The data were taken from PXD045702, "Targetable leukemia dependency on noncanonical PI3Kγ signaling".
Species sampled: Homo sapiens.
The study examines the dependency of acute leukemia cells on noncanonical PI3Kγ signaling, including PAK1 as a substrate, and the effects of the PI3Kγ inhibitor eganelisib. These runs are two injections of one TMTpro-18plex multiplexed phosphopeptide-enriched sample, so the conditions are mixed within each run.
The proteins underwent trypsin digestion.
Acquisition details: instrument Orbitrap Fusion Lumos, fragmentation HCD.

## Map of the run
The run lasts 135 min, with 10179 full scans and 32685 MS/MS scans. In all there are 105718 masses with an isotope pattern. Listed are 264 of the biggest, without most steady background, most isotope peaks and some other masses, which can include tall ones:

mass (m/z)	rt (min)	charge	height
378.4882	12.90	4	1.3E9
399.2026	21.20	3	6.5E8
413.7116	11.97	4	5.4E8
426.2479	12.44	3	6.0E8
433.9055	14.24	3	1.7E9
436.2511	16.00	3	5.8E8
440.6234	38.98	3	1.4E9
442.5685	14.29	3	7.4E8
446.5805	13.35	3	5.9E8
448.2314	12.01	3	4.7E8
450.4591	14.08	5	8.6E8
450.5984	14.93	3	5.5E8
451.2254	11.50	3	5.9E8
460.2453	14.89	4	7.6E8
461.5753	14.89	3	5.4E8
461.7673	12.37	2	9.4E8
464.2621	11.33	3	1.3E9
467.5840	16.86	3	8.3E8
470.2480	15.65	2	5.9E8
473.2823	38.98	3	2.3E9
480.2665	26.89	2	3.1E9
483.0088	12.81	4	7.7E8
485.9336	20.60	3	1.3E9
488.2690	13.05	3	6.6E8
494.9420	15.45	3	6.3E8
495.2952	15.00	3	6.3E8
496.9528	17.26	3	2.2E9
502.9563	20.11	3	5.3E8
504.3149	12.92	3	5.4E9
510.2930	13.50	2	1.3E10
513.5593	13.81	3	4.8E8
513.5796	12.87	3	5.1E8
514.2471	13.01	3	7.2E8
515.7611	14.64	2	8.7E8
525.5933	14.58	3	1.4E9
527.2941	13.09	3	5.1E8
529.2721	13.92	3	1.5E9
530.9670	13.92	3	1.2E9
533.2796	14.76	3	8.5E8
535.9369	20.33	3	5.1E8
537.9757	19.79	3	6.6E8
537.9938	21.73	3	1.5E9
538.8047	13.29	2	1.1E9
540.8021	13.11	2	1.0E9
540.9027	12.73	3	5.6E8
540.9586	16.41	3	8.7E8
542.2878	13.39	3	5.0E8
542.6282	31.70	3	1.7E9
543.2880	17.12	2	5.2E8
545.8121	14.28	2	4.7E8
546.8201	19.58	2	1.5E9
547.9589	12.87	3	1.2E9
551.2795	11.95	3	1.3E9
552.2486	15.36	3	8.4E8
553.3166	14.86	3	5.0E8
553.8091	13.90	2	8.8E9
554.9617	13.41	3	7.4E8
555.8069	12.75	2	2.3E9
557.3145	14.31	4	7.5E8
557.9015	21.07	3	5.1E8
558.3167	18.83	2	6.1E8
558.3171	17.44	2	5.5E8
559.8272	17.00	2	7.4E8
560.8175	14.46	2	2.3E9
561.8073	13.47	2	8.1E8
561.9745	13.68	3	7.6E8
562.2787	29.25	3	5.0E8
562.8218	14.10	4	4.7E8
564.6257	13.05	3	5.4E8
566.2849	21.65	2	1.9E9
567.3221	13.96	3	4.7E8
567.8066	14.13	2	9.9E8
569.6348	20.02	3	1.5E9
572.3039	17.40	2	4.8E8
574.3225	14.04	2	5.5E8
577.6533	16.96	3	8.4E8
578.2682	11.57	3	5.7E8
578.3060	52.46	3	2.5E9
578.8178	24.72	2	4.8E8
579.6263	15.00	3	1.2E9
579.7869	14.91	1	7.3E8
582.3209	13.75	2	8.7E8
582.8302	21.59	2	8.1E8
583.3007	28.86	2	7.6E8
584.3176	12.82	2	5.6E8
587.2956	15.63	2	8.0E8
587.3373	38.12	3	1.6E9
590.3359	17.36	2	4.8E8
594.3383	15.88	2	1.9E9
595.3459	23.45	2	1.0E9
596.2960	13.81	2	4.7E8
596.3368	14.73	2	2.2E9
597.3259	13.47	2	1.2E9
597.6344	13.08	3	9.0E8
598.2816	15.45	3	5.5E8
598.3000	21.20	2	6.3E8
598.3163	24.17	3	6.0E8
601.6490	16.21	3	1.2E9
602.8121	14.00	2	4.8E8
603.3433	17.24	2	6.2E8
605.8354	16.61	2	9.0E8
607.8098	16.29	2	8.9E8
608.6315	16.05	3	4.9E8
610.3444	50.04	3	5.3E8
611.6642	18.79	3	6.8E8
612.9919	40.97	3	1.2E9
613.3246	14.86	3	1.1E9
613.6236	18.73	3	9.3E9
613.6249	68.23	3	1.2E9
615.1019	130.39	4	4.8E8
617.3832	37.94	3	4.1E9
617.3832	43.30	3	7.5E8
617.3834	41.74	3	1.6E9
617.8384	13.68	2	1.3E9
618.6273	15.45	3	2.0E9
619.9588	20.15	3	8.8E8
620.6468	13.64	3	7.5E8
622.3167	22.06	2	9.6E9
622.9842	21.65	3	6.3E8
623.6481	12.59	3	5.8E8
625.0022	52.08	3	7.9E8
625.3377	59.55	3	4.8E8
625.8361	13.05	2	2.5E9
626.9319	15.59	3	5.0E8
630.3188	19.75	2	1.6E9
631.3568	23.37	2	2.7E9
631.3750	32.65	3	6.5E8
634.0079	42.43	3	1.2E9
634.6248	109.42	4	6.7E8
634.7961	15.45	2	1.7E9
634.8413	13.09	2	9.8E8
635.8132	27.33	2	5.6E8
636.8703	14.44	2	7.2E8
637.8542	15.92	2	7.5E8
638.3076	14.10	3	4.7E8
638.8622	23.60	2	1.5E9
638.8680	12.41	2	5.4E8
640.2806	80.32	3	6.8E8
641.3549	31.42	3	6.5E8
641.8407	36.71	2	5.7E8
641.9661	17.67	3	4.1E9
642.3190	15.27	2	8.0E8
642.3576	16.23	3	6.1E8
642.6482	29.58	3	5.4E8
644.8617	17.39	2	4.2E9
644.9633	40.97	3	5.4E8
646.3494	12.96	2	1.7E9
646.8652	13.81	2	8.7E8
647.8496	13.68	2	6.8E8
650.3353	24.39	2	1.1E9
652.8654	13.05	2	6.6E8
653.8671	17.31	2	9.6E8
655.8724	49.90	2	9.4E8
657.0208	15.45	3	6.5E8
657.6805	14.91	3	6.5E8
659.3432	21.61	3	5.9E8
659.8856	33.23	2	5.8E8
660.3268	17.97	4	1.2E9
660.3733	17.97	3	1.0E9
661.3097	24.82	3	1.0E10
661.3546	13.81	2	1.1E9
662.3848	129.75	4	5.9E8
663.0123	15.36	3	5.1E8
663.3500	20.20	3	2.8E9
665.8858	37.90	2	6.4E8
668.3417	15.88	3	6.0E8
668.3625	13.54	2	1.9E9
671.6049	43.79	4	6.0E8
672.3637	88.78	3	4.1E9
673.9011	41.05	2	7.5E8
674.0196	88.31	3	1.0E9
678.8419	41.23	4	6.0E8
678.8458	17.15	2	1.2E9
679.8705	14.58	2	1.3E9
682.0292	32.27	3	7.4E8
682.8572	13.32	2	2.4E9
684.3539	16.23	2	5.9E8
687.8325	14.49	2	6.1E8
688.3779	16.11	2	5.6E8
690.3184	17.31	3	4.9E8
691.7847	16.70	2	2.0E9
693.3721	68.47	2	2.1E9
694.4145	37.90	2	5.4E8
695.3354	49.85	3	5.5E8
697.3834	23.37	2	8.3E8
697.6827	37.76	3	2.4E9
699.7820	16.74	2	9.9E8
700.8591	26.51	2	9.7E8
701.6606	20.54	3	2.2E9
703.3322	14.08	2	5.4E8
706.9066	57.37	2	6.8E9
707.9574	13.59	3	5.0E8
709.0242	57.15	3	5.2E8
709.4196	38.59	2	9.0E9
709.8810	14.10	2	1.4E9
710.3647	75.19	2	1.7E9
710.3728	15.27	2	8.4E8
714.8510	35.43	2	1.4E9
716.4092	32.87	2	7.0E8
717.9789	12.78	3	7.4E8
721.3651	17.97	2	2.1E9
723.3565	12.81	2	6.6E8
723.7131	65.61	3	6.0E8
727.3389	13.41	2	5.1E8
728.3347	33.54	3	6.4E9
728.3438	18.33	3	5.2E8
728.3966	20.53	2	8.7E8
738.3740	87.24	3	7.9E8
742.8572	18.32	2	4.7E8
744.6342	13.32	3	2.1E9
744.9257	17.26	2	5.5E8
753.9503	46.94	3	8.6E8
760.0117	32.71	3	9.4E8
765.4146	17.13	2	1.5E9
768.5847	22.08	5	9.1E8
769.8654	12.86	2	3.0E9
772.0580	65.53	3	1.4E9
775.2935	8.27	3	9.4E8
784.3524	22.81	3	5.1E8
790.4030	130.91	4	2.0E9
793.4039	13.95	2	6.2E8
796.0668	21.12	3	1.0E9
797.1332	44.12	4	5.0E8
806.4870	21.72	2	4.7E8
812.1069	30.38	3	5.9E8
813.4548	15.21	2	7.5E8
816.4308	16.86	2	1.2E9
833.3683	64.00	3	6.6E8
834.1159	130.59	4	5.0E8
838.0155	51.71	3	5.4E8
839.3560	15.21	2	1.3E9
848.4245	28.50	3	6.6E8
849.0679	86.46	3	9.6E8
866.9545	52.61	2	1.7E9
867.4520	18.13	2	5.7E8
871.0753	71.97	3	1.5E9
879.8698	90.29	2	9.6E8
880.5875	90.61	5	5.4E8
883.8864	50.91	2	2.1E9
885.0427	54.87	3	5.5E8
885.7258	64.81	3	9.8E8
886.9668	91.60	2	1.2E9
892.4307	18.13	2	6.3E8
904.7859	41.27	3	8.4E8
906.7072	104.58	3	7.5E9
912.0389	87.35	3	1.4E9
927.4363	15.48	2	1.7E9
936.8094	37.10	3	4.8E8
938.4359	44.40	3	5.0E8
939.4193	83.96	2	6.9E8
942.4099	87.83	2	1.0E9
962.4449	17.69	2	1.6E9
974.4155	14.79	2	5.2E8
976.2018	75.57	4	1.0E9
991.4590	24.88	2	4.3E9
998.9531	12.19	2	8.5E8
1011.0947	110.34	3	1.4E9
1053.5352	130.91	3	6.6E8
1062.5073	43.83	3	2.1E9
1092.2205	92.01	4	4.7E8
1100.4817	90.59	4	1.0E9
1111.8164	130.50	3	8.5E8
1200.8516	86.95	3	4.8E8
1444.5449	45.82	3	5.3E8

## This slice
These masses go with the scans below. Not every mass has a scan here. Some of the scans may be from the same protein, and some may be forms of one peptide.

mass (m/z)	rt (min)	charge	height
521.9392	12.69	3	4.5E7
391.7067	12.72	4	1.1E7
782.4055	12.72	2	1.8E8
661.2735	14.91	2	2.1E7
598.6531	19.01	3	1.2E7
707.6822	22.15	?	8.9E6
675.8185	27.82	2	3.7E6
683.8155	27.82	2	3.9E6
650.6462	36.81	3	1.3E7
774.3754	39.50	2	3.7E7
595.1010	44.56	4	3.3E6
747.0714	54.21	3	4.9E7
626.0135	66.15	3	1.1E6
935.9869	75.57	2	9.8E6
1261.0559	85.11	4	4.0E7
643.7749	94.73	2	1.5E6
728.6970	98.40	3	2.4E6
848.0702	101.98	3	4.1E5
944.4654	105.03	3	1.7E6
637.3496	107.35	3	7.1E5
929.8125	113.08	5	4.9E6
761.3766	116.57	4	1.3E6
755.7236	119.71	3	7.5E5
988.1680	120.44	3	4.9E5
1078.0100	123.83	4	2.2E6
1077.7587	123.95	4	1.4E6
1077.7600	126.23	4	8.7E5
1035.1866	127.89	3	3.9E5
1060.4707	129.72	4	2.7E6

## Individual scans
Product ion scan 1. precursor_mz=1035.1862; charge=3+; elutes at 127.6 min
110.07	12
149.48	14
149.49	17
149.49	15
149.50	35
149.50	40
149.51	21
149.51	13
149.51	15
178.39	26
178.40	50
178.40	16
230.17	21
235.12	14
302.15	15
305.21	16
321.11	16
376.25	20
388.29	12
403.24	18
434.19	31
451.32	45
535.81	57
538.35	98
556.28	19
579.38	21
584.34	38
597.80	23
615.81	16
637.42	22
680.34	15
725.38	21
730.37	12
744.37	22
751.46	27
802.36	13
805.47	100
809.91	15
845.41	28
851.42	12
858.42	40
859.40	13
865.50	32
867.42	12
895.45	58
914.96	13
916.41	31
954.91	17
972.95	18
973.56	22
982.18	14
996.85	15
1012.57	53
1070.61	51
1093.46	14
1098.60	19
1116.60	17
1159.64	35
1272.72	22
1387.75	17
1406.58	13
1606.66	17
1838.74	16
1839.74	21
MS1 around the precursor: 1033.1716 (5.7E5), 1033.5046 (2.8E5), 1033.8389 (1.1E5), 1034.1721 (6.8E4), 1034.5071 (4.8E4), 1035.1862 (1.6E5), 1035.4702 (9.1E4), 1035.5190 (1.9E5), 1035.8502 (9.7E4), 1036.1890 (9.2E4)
What it could be:
  [TMTpro]-AYGETS[Phospho]PHTFQLDLFFNNVSK[TMTpro]: likely, 80%
  [TMTpro]-AYGET[Phospho]SPHTFQLDLFFNNVSK[TMTpro]: unlikely, 20%
The site of the modification is ambiguous.
Fragment annotation for the leading candidate:
110.07  imm(H)
305.21  cleaved tag
376.25  b1
451.32  y1
538.35  y2
615.81  b9-H3PO4^2
637.42  y3
725.38  b4
751.46  y4
802.36  b11^2
809.91  b12-H3PO4^2
865.50  y5
867.42  b13-H3PO4^2
895.45  b6-H3PO4
916.41  b13^2
972.95  b14^2
1012.57  y6
1159.64  y7
1272.72  y8
1387.75  y9

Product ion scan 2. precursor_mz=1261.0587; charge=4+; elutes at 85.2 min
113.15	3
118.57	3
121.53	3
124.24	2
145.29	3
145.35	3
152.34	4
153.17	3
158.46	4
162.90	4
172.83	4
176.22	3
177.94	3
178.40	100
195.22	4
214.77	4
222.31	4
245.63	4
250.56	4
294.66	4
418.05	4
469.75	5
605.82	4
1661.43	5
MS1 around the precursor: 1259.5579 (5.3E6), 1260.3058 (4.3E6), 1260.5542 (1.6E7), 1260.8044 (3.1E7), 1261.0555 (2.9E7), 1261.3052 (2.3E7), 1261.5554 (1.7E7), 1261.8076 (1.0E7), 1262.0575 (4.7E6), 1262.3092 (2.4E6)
What it could be: not identified

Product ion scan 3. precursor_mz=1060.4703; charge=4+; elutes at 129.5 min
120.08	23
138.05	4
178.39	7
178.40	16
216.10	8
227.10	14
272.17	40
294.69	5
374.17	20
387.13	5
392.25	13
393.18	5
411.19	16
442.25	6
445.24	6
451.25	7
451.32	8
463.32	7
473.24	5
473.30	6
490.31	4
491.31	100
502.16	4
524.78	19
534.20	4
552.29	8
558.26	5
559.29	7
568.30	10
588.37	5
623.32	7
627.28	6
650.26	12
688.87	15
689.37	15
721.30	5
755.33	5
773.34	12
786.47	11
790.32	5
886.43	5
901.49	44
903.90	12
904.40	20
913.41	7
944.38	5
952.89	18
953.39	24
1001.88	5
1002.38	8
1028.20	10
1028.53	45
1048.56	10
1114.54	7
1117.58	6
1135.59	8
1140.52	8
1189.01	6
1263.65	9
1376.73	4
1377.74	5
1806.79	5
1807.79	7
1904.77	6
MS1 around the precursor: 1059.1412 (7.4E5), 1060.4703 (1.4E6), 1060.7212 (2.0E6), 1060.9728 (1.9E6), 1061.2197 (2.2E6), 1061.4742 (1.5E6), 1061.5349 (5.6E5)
What it could be:
  [TMTpro]-SVPPTDFSQLIDC[Carbamidomethyl]PEFVPGQAFC[Carbamidomethyl]SHTES[Phospho]APNS[Phospho]PR: likely, 80%
Fragment annotation:
120.08  imm(F)
216.10  internal SQ
227.10  internal PE
272.17  y2
374.17  internal PEF
387.13  internal C[Carbamidomethyl]PE
392.25  b1
411.19  internal PPTD
463.32  a2
473.24  internal PEFV
473.30  b2-H2O
491.31  b2
502.16  internal DC[Carbamidomethyl]PE
534.20  internal C[Carbamidomethyl]PEF
552.29  y5-H3PO4
558.26  internal PPTDF
588.37  b3
623.32  y6-H3PO4
650.26  y5
721.30  y6
786.47  b5
790.32  y7-H3PO4
901.49  b6
952.89  y17-H3PO4^2
953.39  y17-H3PO4^2+i
1001.88  y17^2
1002.38  y17^2+i
1048.56  b7
1117.58  b8-H2O
1135.59  b8
1189.01  y21-H3PO4^2
1263.65  b9
1376.73  b10
1377.74  b10+i
1904.77  y17-H3PO4

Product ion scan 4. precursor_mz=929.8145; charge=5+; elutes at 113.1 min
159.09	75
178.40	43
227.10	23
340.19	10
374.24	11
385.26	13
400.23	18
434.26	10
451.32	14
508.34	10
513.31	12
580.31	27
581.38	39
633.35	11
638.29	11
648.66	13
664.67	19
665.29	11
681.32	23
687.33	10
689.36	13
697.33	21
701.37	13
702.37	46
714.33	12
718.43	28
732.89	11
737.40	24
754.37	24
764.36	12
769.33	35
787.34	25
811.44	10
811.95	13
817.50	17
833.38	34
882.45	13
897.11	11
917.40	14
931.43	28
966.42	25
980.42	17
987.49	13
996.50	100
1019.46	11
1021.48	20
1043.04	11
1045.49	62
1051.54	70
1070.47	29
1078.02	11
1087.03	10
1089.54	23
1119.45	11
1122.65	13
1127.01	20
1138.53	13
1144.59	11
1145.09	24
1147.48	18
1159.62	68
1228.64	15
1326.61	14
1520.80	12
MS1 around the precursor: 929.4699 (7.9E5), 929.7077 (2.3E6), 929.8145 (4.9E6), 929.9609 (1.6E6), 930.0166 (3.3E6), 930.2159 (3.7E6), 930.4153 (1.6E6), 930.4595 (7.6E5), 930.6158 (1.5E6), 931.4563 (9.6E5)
What it could be: no peptide assigned

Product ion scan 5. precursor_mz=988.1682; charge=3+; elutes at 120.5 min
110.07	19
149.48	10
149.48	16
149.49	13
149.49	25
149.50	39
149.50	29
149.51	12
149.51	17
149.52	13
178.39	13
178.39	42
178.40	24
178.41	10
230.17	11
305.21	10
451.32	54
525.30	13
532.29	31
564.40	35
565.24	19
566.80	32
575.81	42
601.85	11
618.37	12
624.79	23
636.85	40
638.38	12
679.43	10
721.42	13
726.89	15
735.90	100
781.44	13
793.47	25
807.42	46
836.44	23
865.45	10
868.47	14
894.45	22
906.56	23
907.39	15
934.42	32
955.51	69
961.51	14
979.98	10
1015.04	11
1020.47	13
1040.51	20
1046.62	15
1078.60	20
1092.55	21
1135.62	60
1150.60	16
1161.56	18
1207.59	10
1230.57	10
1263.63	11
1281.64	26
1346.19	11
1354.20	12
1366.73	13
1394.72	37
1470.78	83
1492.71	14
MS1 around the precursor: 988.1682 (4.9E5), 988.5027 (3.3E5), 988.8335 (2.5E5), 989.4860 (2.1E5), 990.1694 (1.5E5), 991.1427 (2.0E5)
What it could be:
  [TMTpro]-GYLT[Phospho]DLNSMIPTHGGDINDIK[TMTpro]: confident, 99%
Fragment annotation:
110.07  imm(H)
305.21  cleaved tag
451.32  y1
525.30  b2
564.40  y2
565.24  internal PTHGGD
636.85  y9^2
638.38  b3
679.43  y3
721.42  b4-H3PO4
726.89  y11-H2O^2
735.90  y11^2
793.47  y4
836.44  b5-H3PO4
865.45  b13-H3PO4^2
906.56  y5
934.42  b5
955.51  precursor-H3PO4^3
979.98  b16-H3PO4^2
1015.04  y16^2
1078.60  y7
1135.62  y8
1150.60  b8-H3PO4
1207.59  b20-H3PO4^2
1230.57  b8-H2O
1281.64  b9-H3PO4
1394.72  b10-H3PO4
1470.78  y11
1492.71  b10

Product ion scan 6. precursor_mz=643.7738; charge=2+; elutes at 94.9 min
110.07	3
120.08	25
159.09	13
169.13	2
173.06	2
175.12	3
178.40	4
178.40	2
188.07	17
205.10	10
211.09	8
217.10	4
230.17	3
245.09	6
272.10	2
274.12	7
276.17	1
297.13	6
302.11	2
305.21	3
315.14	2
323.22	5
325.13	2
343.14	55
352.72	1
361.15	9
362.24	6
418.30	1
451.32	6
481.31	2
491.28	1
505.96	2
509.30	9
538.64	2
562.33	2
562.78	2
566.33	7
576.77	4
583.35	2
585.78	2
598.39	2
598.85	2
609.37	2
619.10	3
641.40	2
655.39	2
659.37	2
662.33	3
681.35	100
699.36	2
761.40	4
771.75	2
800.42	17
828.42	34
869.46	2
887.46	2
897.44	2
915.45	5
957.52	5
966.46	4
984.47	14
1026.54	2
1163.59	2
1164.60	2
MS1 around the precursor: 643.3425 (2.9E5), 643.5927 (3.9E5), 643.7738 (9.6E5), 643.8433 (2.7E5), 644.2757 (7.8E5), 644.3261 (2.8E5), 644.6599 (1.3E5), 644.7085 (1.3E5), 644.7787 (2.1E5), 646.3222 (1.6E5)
What it could be:
  [TMTpro]-GFGDFSS[Phospho]W: confident, 98%
Fragment annotation:
120.08  imm(F)
159.09  imm(W)
173.06  internal GD
205.10  y1
274.12  y2-H3PO4
305.21  cleaved tag
361.15  y3-H3PO4
362.24  b1
481.31  a2
509.30  b2
566.33  b3
681.35  b4
800.42  a5
828.42  b5
887.46  a6
897.44  b6-H2O
915.45  b6
984.47  b7-H3PO4

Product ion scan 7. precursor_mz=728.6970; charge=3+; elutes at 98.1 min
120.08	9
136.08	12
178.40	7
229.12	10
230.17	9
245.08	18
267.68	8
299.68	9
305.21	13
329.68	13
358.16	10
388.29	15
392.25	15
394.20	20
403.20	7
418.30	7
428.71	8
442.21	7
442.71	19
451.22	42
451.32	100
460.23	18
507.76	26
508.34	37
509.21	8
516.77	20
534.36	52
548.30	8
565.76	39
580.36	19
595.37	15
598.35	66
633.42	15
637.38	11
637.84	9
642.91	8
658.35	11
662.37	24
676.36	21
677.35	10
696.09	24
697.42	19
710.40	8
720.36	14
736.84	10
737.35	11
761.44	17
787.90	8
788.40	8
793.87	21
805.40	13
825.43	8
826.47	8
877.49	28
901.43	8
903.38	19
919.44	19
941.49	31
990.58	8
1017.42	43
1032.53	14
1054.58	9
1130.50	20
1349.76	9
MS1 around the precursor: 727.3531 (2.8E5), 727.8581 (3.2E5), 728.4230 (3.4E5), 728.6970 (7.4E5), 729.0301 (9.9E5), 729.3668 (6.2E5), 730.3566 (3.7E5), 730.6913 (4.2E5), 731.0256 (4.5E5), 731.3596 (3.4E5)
What it could be:
  [TMTpro]-SSS[Phospho]QENLLDEVM[Oxidation]K[TMTpro]: possible, 60%
  [TMTpro]-SS[Phospho]SQENLLDEVM[Oxidation]K[TMTpro]: possible, 40%
The site of the modification is ambiguous.
Fragment annotation for the leading candidate:
267.68  y2-CH4SO^2
299.68  y2^2
305.21  cleaved tag
358.16  internal LDE
392.25  b1
451.32  y1
534.36  y2-CH4SO
548.30  b3-H3PO4
598.35  y2
633.42  y3-CH4SO
676.36  b4-H3PO4
697.42  y3
805.40  b5-H3PO4
826.47  y4
877.49  y5-CH4SO
903.38  b5
919.44  b6-H3PO4
941.49  y5
990.58  y6-CH4SO
1017.42  b6
1032.53  b7-H3PO4
1054.58  y6
1130.50  b7

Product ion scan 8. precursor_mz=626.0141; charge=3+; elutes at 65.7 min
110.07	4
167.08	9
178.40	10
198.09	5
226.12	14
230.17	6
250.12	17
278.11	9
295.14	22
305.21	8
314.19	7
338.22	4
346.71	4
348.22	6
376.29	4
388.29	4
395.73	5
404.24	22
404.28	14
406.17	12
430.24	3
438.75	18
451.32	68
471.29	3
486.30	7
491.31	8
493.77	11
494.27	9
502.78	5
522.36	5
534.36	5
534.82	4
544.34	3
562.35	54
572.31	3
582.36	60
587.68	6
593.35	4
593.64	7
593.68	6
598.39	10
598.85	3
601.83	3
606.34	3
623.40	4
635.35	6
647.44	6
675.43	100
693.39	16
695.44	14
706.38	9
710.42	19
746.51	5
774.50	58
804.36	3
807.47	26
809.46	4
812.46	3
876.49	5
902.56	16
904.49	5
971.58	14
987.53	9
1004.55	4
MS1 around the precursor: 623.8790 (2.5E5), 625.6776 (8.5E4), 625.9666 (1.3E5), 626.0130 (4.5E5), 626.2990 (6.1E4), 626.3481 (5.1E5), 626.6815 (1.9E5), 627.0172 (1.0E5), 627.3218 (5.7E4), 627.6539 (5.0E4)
What it could be:
  [TMTpro]-VSALVQS[Phospho]PQMK[TMTpro]: confident, 99%
Fragment annotation:
226.12  internal PQ
305.21  cleaved tag
376.29  a1
395.73  y4-NH3^2
404.24  y4^2
404.28  b1
438.75  y5-H3PO4^2
451.32  y1
491.31  b2
502.78  y6-H3PO4^2
534.36  a3
544.34  b3-H2O
562.35  b3
582.36  y2
593.35  precursor-H3PO4^3
593.68  precursor-H3PO4^3+i
647.44  a4
675.43  b4
693.39  y3-NH3
710.42  y3
746.51  a5
774.50  b5
807.47  y4
876.49  y5-H3PO4
902.56  b6
971.58  b7-H3PO4
1004.55  y6-H3PO4

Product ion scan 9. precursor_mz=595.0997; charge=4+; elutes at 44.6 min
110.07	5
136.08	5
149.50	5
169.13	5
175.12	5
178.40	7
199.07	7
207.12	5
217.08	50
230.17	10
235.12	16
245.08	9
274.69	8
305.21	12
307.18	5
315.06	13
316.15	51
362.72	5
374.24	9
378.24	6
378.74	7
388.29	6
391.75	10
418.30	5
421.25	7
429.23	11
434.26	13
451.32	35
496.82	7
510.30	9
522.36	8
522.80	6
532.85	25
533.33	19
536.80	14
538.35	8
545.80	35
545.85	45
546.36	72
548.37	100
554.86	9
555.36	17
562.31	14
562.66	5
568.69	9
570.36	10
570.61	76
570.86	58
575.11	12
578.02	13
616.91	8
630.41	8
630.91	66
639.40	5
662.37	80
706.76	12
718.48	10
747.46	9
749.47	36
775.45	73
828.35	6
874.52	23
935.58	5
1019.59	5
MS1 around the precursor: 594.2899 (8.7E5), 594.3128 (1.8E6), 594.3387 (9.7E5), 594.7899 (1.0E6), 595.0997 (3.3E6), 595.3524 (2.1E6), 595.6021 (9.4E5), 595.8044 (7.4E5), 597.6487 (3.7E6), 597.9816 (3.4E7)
What it could be:
  [TMTpro]-VEVK[TMTpro]PVPAS[Phospho]PHPK[TMTpro]: probable, 95%
Fragment annotation:
110.07  imm(H)
274.69  y2^2
305.21  cleaved tag
391.75  y4^2
451.32  y1
510.30  y7-H3PO4^2
532.85  b4^2
533.33  b2
548.37  y2
570.61  precursor-H3PO4^4
570.86  precursor-H3PO4^4+i
630.91  b6^2
749.47  b9-H3PO4^2
1019.59  y7-H3PO4

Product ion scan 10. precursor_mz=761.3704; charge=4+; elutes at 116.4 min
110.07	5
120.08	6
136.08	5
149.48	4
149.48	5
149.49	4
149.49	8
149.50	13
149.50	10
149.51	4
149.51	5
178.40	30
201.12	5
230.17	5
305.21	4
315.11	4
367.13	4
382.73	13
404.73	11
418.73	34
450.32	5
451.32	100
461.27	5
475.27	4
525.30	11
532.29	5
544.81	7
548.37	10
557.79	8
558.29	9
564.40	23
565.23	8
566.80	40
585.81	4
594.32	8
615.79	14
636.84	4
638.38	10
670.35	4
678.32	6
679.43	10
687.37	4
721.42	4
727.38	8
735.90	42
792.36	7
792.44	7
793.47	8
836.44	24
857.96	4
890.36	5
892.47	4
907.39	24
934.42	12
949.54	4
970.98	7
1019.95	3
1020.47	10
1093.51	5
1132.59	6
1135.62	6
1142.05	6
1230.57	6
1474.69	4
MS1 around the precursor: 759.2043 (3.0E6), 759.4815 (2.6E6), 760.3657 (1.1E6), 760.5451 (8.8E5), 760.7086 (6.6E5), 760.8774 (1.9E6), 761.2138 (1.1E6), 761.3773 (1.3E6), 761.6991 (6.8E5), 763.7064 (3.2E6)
Against scan 5, this peptide measures about 79.97 Da heavier. The peaks in common include scan 5's b5, y1, y2, y3, y4, y8, y9^2 and y11^2.
What it could be:
  [TMTpro]-GYLT[Phospho]DLNS[Phospho]MIPTHGGDINDIK[TMTpro]: confident, 99%
Fragment annotation:
110.07  imm(H)
136.08  imm(Y)
305.21  cleaved tag
367.13  internal HGGD
451.32  y1
525.30  b2
564.40  y2
565.23  internal PTHGGD
636.84  y9^2
638.38  b3
679.43  y3
687.37  y10^2
721.42  b4-H3PO4
727.38  y11-NH3^2
735.90  y11^2
792.44  y12^2
793.47  y4
836.44  b5-H3PO4
857.96  y13^2
892.47  y14-H3PO4^2
934.42  b5
949.54  b6-H3PO4
1135.62  y8
1230.57  b8-H3PO4
1474.69  b10-H3PO4

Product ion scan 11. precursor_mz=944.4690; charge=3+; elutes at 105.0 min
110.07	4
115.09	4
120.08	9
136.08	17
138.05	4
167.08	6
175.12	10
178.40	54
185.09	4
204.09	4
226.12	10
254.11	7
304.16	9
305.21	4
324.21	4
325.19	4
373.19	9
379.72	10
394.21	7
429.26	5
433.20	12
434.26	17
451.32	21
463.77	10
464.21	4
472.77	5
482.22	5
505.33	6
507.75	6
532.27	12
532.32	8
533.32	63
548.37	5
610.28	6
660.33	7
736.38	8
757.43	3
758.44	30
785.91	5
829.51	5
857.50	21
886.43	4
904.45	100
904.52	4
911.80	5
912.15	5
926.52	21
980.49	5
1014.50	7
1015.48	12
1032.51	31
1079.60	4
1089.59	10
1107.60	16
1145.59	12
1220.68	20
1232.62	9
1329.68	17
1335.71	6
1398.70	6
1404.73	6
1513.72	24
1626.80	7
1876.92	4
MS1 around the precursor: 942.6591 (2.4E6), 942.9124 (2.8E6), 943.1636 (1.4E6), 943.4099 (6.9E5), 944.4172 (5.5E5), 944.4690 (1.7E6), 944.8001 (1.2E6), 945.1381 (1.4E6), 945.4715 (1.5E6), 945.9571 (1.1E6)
What it could be:
  [TMTpro]-EVPQVSYLDS[Phospho]PSLQPFQVEER: confident, 99%
Fragment annotation:
120.08  imm(F)
136.08  imm(Y)
167.08  internal PS-H2O
175.12  y1
185.09  internal PS
226.12  internal PQ
304.16  y2
305.21  cleaved tag
325.19  internal VPQ
373.19  internal QPF
433.20  y3
434.26  b1
505.33  a2
507.75  y8-H2O^2
532.27  y4
533.32  b2
660.33  y5
758.44  b4
829.51  a5
857.50  b5
886.43  y7-H2O
904.45  y7
911.80  precursor-H3PO4^3
926.52  b6-H2O
1014.50  y8-H2O
1015.48  y8-NH3
1032.51  y8
1079.60  a7
1089.59  b7-H2O
1107.60  b7
1145.59  y9
1220.68  b8
1232.62  y10
1329.68  y11
1335.71  b9
1398.70  y12-H3PO4
1404.73  b10-H3PO4
1513.72  y13-H3PO4
1626.80  y14-H3PO4
1876.92  y16-H3PO4

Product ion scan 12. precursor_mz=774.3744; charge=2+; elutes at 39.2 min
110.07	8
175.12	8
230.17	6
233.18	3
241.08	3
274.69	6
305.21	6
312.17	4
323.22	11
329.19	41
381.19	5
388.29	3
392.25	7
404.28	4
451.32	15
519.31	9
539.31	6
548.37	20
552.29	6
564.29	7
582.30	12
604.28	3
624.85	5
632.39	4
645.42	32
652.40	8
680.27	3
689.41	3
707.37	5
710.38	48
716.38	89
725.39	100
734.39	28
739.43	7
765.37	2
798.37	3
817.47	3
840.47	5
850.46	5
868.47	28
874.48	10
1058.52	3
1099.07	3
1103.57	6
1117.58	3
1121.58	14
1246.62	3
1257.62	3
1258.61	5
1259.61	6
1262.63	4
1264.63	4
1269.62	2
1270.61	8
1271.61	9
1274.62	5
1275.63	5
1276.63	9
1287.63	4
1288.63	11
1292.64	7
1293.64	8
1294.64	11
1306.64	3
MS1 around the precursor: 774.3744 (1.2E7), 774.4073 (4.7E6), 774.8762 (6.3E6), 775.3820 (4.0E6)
What it could be:
  [TMTpro]-SFLSEPSS[Phospho]PGR: probable, 90%
  [TMTpro]-SFLSEPS[Phospho]SPGR: unlikely, 10%
The site of the modification is ambiguous.
Fragment annotation for the leading candidate:
175.12  y1
305.21  cleaved tag
312.17  y3-NH3
329.19  y3
392.25  b1
539.31  b2
582.30  y6-H3PO4
652.40  b3
680.27  y6
725.39  precursor-H3PO4^2
739.43  b4
765.37  precursor-H2O^2
798.37  y8-H3PO4
840.47  a5
850.46  b5-H2O
868.47  b5
1058.52  y10-H3PO4
1121.58  b8-H3PO4

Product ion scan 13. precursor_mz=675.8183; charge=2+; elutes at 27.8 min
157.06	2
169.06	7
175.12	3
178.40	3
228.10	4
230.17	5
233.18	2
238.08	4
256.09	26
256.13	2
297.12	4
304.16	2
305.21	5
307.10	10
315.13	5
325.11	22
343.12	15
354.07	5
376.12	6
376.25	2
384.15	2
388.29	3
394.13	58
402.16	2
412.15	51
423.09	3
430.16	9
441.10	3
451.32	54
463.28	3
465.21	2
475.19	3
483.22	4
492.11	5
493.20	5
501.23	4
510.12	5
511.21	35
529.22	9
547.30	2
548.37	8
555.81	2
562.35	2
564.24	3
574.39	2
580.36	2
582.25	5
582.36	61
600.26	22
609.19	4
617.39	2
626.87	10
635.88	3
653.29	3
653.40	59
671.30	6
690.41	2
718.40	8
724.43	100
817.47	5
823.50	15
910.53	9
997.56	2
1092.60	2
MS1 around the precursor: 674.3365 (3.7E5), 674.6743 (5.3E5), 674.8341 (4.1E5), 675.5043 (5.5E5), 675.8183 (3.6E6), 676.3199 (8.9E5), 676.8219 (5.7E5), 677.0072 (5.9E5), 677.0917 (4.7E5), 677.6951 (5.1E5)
What it could be:
  [Acetyl]-SGS[Phospho]SSVAAMK[TMTpro]: possible, 55%
  [Acetyl]-S[Phospho]GSSSVAAMK[TMTpro]: possible, 45%
The site of the modification is ambiguous.
Fragment annotation for the leading candidate:
169.06  b2-H2O
256.09  b3-H3PO4
305.21  cleaved tag
343.12  b4-H3PO4
354.07  b3
423.09  b4-H2O
430.16  b5-H3PO4
441.10  b4
451.32  y1
510.12  b5-H2O
529.22  b6-H3PO4
582.36  y2
600.26  b7-H3PO4
609.19  b6-H2O
653.40  y3
671.30  b8-H3PO4
724.43  y4
823.50  y5
910.53  y6
997.56  y7

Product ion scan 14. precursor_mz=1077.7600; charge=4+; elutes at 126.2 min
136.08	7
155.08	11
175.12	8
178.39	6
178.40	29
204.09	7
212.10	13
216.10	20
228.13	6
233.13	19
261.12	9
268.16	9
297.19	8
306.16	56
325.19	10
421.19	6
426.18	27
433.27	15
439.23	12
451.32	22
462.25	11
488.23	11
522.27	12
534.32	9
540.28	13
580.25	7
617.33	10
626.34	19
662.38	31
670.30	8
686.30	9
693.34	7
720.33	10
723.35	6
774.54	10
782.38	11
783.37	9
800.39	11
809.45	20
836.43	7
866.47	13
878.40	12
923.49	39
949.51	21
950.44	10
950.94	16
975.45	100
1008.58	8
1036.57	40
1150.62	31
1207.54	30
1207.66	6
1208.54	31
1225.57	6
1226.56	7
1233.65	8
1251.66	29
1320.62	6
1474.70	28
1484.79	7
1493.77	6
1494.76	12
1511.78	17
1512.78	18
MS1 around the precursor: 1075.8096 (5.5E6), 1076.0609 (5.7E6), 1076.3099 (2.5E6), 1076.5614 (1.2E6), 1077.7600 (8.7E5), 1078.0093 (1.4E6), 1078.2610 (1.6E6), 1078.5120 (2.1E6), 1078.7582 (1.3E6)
What it could be:
  [TMTpro]-QTQFGGLNTPYPGGLNTPYPGGMT[Phospho]PGLMTPGTGELDMR: probable, 85%
  [TMTpro]-QTQFGGLNTPYPGGLNT[Phospho]PYPGGMTPGLMTPGTGELDMR: unlikely, 10%
The site of the modification is ambiguous.
Fragment annotation for the leading candidate:
136.08  imm(Y)
155.08  internal PG
175.12  y1
212.10  internal PGG
216.10  internal NT
228.13  internal LN
233.13  internal PY-CO
261.12  internal PY
268.16  internal PGL
306.16  y2
325.19  internal PGGL
421.19  y3
433.27  b1
439.23  internal PGGLN
488.23  y9^2
534.32  b2
540.28  internal PGGLNT
662.38  b3
720.33  y6
809.45  b4
866.47  b5
878.40  y8
923.49  b6
950.44  y19-H3PO4^2
950.94  y19-H3PO4^2+i
975.45  y9
1008.58  a7
1036.57  b7
1150.62  b8
1207.54  y11
1208.54  y11+i
1233.65  b9-H2O
1251.66  b9
1320.62  y12
1474.70  y14
1493.77  b11-H2O
1494.76  b11-NH3
1511.78  b11
1512.78  b11+i

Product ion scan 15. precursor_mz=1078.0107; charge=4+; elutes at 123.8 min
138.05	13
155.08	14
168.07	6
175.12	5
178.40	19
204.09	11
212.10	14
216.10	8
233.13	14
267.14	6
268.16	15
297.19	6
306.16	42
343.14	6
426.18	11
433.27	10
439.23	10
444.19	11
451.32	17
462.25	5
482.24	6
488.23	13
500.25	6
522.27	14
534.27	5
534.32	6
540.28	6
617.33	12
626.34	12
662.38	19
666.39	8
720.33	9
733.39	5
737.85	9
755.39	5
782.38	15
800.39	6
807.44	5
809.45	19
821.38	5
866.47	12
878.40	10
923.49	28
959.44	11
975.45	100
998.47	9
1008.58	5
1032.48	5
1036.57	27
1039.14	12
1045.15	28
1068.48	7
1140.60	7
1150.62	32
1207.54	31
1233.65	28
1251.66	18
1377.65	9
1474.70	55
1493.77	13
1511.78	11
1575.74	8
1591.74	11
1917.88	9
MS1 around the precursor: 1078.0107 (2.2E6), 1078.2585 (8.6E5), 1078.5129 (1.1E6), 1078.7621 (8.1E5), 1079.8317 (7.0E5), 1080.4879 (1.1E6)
What it could be:
  [TMTpro]-QTQFGGLNTPYPGGLNT[Phospho]PYPGGMTPGLMTPGTGELDMR at M+1: probable, 90%
  [TMTpro]-QTQFGGLNT[Phospho]PYPGGLNTPYPGGMTPGLMTPGTGELDMR at M+1: unlikely, 5%
The site of the modification is ambiguous.
Fragment annotation for the leading candidate:
155.08  internal PG
175.12  y1
212.10  internal PGG
216.10  internal NT
268.16  internal PGL
306.16  y2
343.14  internal PGGM
433.27  b1
439.23  internal PGGLN
444.19  internal PGGMT
488.23  y9^2
500.25  internal PGLMT
534.27  y4
534.32  b2
662.38  b3
720.33  y6
737.85  y14^2
809.45  b4
821.38  y7
866.47  b5
878.40  y8
923.49  b6
959.44  y19^2
975.45  y9
1008.58  a7
1036.57  b7
1150.62  b8
1207.54  y11
1233.65  b9-H2O
1251.66  b9
1377.65  y13
1474.70  y14
1493.77  b11-H2O
1511.78  b11
1575.74  y15
1917.88  y19

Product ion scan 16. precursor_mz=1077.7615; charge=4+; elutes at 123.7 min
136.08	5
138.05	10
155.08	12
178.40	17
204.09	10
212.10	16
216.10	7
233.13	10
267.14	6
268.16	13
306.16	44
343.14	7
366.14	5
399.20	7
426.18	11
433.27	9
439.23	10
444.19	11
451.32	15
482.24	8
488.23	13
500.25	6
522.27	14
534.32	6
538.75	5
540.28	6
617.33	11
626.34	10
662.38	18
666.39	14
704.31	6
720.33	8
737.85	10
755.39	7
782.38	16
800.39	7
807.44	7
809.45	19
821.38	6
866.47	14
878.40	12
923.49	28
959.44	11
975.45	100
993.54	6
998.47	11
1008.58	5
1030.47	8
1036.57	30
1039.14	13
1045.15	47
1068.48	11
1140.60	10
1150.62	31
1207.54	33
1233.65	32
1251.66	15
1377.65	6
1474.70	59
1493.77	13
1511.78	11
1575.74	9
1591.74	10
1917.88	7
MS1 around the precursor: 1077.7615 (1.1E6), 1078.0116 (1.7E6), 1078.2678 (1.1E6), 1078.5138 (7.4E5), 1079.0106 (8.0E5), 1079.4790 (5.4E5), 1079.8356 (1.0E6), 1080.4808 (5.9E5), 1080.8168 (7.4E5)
Same precursor as scan 14, but 3 min earlier. A modification may sit on another residue here, which would move the fragments between the two sites. The peaks in common include that scan's b11, y2, y6, y8, y9, y9^2, y11 and y14.
What it could be:
  [TMTpro]-QTQFGGLNTPYPGGLNT[Phospho]PYPGGMTPGLMTPGTGELDMR: probable, 90%
  [TMTpro]-QTQFGGLNT[Phospho]PYPGGLNTPYPGGMTPGLMTPGTGELDMR: unlikely, 5%
The site of the modification is ambiguous.
Fragment annotation for the leading candidate:
136.08  imm(Y)
155.08  internal PG
212.10  internal PGG
216.10  internal NT
268.16  internal PGL
306.16  y2
343.14  internal PGGM
399.20  internal PGLM
433.27  b1
439.23  internal PGGLN
444.19  internal PGGMT
488.23  y9^2
500.25  internal PGLMT
534.32  b2
538.75  y10^2
662.38  b3
720.33  y6
737.85  y14^2
809.45  b4
821.38  y7
866.47  b5
878.40  y8
923.49  b6
959.44  y19^2
975.45  y9
1008.58  a7
1036.57  b7
1150.62  b8
1207.54  y11
1233.65  b9-H2O
1251.66  b9
1377.65  y13
1474.70  y14
1493.77  b11-H2O
1511.78  b11
1575.74  y15
1917.88  y19

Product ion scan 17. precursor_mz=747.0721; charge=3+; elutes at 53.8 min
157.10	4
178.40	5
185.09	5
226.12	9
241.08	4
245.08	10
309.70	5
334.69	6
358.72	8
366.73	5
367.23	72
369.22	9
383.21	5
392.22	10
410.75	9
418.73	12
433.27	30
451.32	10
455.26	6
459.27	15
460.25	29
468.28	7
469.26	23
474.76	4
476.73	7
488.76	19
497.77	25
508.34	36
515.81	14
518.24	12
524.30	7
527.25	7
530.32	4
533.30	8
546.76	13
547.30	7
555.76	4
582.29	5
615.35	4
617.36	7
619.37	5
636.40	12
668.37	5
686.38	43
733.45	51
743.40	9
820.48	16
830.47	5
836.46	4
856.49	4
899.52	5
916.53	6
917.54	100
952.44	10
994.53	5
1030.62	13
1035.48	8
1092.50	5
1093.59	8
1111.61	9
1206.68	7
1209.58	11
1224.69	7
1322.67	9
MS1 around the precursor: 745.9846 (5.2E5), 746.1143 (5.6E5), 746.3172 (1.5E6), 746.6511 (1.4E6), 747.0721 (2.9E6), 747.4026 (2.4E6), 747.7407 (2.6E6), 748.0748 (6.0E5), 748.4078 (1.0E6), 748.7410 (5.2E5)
What it could be:
  [TMTpro]-GAPSS[Phospho]PATGVLPSPQGK[TMTpro]: confident, 98%
Fragment annotation:
157.10  internal GV
185.09  internal PS
226.12  internal PQ
358.72  y4-NH3^2
367.23  y4^2
410.75  y5^2
433.27  b2
451.32  y1
459.27  y6^2
508.34  y2
515.81  y7^2
530.32  b3
617.36  b4
619.37  y3-NH3
636.40  y3
686.38  b5-H3PO4
733.45  y4
820.48  y5
899.52  y6-H2O
917.54  y6
952.44  b7
1030.62  y7
1035.48  b8-H2O
1092.50  b9-H2O
1111.61  b10-H3PO4
1209.58  b10
1224.69  b11-H3PO4
1322.67  b11

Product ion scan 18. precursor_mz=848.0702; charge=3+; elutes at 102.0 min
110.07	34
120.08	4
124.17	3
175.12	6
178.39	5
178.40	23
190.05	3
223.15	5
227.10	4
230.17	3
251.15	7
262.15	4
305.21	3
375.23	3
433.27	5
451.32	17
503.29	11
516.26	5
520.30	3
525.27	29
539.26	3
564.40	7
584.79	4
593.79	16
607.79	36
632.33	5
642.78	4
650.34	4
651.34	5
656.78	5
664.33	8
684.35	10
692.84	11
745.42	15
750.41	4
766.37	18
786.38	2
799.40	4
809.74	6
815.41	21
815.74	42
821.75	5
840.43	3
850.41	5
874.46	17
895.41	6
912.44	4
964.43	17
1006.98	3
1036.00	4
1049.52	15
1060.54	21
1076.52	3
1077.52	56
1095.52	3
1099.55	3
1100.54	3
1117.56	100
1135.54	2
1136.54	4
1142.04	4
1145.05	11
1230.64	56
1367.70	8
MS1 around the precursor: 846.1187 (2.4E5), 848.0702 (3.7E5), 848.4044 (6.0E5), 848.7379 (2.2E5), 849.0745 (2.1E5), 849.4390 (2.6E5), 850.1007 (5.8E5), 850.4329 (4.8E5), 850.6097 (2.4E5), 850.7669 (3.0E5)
What it could be:
  [TMTpro]-QSMDES[Phospho]LHLGWELEQISR: confident, 99%
Fragment annotation:
110.07  imm(H)
175.12  y1
223.15  internal LH-CO
251.15  internal LH
262.15  y2
305.21  cleaved tag
375.23  y3
433.27  b1
503.29  y4
520.30  b2
607.79  b8-H3PO4^2
632.33  y5
651.34  b3
656.78  b8^2
664.33  b9-H3PO4^2
684.35  y11^2
692.84  b10-H3PO4^2
745.42  y6
766.37  b4
815.41  precursor-H3PO4^3
815.74  precursor-H3PO4^3+i
850.41  b12-H3PO4^2
874.46  y7
895.41  b5
964.43  b6-H3PO4
1060.54  y8
1077.52  b7-H3PO4
1099.55  y9-H2O
1100.54  y9-H2O+i
1117.56  y9
1230.64  y10
1367.70  y11

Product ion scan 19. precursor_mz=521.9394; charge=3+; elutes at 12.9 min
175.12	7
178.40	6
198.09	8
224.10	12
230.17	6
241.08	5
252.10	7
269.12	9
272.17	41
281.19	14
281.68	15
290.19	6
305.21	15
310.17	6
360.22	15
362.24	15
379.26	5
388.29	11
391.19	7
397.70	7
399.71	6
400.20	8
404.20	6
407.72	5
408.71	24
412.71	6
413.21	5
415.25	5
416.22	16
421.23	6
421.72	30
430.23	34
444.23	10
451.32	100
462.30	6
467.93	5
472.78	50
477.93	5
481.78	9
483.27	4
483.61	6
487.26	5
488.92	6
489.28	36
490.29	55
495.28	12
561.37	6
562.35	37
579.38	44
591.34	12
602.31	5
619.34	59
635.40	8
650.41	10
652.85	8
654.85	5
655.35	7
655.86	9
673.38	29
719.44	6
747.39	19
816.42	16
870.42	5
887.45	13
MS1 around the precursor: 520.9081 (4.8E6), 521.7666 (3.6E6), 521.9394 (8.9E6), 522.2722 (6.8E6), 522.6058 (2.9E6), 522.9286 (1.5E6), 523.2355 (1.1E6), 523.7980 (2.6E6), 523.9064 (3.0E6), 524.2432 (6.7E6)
What it could be:
  [TMTpro]-GQEQS[Phospho]AQK[TMTpro]: confident, 99%
Fragment annotation:
281.68  y2-NH3^2
290.19  y2^2
305.21  cleaved tag
360.22  y4-H3PO4^2
362.24  b1
451.32  y1
462.30  a2
489.28  precursor-H3PO4^3
490.29  b2
561.37  y2-H2O
562.35  y2-NH3
579.38  y2
591.34  a3
602.31  b3-NH3
619.34  b3
650.41  y3
719.44  y4-H3PO4
747.39  b4
816.42  b5-H3PO4
887.45  b6-H3PO4

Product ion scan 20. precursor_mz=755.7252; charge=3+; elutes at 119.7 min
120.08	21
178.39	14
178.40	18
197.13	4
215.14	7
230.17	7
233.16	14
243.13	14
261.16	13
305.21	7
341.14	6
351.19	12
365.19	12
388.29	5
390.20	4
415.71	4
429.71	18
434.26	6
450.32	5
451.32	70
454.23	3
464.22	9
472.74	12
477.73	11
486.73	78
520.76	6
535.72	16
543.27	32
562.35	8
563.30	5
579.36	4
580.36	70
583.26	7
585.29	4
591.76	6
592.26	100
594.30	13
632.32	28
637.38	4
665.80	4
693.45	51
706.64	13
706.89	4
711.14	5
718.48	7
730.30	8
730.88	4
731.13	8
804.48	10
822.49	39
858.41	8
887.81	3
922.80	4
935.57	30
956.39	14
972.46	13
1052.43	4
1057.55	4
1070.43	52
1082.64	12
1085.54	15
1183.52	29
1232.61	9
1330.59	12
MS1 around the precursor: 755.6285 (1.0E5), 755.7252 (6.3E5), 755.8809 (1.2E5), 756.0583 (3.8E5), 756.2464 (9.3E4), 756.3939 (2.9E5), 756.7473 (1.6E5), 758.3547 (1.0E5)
What it could be:
  [TMTpro]-EES[Phospho]PENLFLELEK[TMTpro]: confident, 99%
Fragment annotation:
120.08  imm(F)
215.14  internal LE-CO
233.16  internal LF-CO
243.13  internal LE
261.16  internal LF
305.21  cleaved tag
341.14  internal PEN
390.20  internal FLE
434.26  b1
451.32  y1
454.23  internal PENL
562.35  y2-H2O
563.30  b2
580.36  y2
632.32  b3-H3PO4
693.45  y3
730.30  b3
804.48  y4-H2O
822.49  y4
858.41  b5-H3PO4
935.57  y5
956.39  b5
972.46  b6-H3PO4
1052.43  b6-H2O
1070.43  b6
1082.64  y6
1085.54  b7-H3PO4
1183.52  b7
1232.61  b8-H3PO4
1330.59  b8

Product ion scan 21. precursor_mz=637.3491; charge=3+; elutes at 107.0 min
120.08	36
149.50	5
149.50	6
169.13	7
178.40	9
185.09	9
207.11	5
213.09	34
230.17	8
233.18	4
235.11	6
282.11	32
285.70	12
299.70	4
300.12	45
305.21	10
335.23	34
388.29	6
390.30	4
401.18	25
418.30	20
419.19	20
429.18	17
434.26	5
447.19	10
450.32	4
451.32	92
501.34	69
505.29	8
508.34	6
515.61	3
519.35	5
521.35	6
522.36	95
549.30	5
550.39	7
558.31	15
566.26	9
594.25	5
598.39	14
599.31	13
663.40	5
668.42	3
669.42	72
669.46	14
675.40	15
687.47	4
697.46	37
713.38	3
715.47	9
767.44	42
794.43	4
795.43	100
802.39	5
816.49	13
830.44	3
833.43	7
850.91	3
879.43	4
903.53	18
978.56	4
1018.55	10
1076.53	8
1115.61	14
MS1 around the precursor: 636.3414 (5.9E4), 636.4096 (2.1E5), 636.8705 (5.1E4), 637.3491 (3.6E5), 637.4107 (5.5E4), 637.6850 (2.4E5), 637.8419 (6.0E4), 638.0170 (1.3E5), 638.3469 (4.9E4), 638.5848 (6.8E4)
What it could be:
  [TMTpro]-LT[Phospho]PVPDSFFAK[TMTpro]: confident, 99%
Fragment annotation:
120.08  imm(F)
185.09  internal PD-CO
207.11  internal SF-CO
213.09  internal PD
235.11  internal SF
282.11  internal PDS-H2O
300.12  internal PDS
305.21  cleaved tag
390.30  a1
418.30  b1
447.19  internal PDSF
451.32  y1
501.34  b2-H3PO4
522.36  y2
549.30  y7-H2O^2
558.31  y7^2
594.25  internal PDSFF
598.39  b3-H3PO4
599.31  b2
669.42  y3
697.46  b4-H3PO4
767.44  a4
795.43  b4
816.49  y4
903.53  y5
1018.55  y6
1076.53  b7-H2O
1115.61  y7

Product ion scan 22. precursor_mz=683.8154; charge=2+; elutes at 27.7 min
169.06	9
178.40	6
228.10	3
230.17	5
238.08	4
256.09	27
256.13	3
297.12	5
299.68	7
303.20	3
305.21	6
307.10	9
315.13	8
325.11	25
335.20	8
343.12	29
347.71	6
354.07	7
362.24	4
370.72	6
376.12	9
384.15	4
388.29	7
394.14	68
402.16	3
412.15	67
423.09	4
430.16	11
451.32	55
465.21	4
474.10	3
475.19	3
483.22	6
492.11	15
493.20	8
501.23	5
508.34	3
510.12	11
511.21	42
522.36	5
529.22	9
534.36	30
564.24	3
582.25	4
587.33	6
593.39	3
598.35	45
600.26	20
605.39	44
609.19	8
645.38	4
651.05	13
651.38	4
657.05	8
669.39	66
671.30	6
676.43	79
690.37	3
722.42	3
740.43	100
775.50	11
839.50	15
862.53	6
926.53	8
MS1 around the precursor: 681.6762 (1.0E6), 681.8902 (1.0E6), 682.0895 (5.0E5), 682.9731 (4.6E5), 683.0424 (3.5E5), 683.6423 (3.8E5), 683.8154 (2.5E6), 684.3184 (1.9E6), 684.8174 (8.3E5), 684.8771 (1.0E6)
What it could be:
  [Acetyl]-SGS[Phospho]SSVAAM[Oxidation]K[TMTpro]: likely, 65%
  [Acetyl]-S[Phospho]GSSSVAAM[Oxidation]K[TMTpro]: unlikely, 30%
The site of the modification is ambiguous.
Fragment annotation for the leading candidate:
169.06  b2-H2O
256.09  b3-H3PO4
305.21  cleaved tag
343.12  b4-H3PO4
354.07  b3
423.09  b4-H2O
430.16  b5-H3PO4
451.32  y1
510.12  b5-H2O
529.22  b6-H3PO4
534.36  y2-CH4SO
598.35  y2
600.26  b7-H3PO4
605.39  y3-CH4SO
609.19  b6-H2O
651.38  y3-H2O
669.39  y3
671.30  b8-H3PO4
676.43  y4-CH4SO
722.42  y4-H2O
740.43  y4
775.50  y5-CH4SO
839.50  y5
862.53  y6-CH4SO
926.53  y6

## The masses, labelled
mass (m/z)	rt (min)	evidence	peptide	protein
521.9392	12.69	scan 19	[TMTpro]-GQEQS[Phospho]AQK[TMTpro]	SEC23IP
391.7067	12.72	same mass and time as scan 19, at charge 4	[TMTpro]-GQEQS[Phospho]AQK[TMTpro]	SEC23IP
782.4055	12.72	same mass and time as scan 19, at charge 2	[TMTpro]-GQEQS[Phospho]AQK[TMTpro]	SEC23IP
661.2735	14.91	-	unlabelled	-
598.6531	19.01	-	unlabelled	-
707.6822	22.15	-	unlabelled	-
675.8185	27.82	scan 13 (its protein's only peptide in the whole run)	[Acetyl]-SGS[Phospho]SSVAAMK[TMTpro] (site uncertain)	GNG5 (rests on one peptide)
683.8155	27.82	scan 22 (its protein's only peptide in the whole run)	[Acetyl]-SGS[Phospho]SSVAAM[Oxidation]K[TMTpro] (site uncertain)	GNG5 (rests on one peptide)
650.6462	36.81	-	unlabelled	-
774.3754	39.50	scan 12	[TMTpro]-SFLSEPSS[Phospho]PGR (site uncertain)	VIRMA
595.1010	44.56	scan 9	[TMTpro]-VEVK[TMTpro]PVPAS[Phospho]PHPK[TMTpro]	PPRC1
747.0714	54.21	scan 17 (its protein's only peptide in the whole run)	[TMTpro]-GAPSS[Phospho]PATGVLPSPQGK[TMTpro]	NUP188 (rests on one peptide)
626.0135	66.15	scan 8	[TMTpro]-VSALVQS[Phospho]PQMK[TMTpro]	PPRC1
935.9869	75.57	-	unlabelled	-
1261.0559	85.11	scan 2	unlabelled	-
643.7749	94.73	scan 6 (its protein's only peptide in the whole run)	[TMTpro]-GFGDFSS[Phospho]W	PPIL2 (rests on one peptide)
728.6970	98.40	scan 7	[TMTpro]-SSS[Phospho]QENLLDEVM[Oxidation]K[TMTpro] (site uncertain)	CCDC88A
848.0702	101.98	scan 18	[TMTpro]-QSMDES[Phospho]LHLGWELEQISR	CCDC88A
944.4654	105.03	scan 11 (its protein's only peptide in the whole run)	[TMTpro]-EVPQVSYLDS[Phospho]PSLQPFQVEER	ZNF496 (rests on one peptide)
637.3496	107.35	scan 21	[TMTpro]-LT[Phospho]PVPDSFFAK[TMTpro]	PRPF6
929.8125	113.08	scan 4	unlabelled	-
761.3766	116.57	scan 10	[TMTpro]-GYLT[Phospho]DLNS[Phospho]MIPTHGGDINDIK[TMTpro]	PRPF6
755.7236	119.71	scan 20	[TMTpro]-EES[Phospho]PENLFLELEK[TMTpro]	VIRMA
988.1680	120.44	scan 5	[TMTpro]-GYLT[Phospho]DLNSMIPTHGGDINDIK[TMTpro]	PRPF6
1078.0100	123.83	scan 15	[TMTpro]-QTQFGGLNTPYPGGLNT[Phospho]PYPGGMTPGLMTPGTGELDMR at M+1 (site uncertain)	PRPF6
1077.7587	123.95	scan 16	[TMTpro]-QTQFGGLNTPYPGGLNT[Phospho]PYPGGMTPGLMTPGTGELDMR (site uncertain)	PRPF6
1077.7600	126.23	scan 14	[TMTpro]-QTQFGGLNTPYPGGLNTPYPGGMT[Phospho]PGLMTPGTGELDMR (site uncertain)	PRPF6
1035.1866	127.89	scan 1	[TMTpro]-AYGETS[Phospho]PHTFQLDLFFNNVSK[TMTpro] (site uncertain)	VIRMA
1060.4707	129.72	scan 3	[TMTpro]-SVPPTDFSQLIDC[Carbamidomethyl]PEFVPGQAFC[Carbamidomethyl]SHTES[Phospho]APNS[Phospho]PR (uncertain)	LARP1B, if the peptide is right

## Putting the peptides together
- Scans 1, 12 and 20: 3 peptides of Protein virilizer homolog (VIRMA, Q69YN4). These scans cover residues 58-78, 1446-1458 and 1572-1582 of its 1812 residues.
- Scans 5, 10, 14, 15, 16 and 21: 3 peptides of Pre-mRNA-processing factor 6 (PRPF6, O94906). These scans cover residues 179-189, 204-241 and 272-292 of its 941 residues.
- Scans 7 and 18: 2 peptides of Girdin (CCDC88A, Q3V6T2). These scans cover residues 421-438 and 1700-1712 of its 1871 residues.
- Scans 8 and 9: 2 peptides of Peroxisome proliferator-activated receptor gamma coactivator-related protein 1 (PPRC1, Q5VV67). These scans cover residues 1055-1067 and 1070-1080 of its 1664 residues.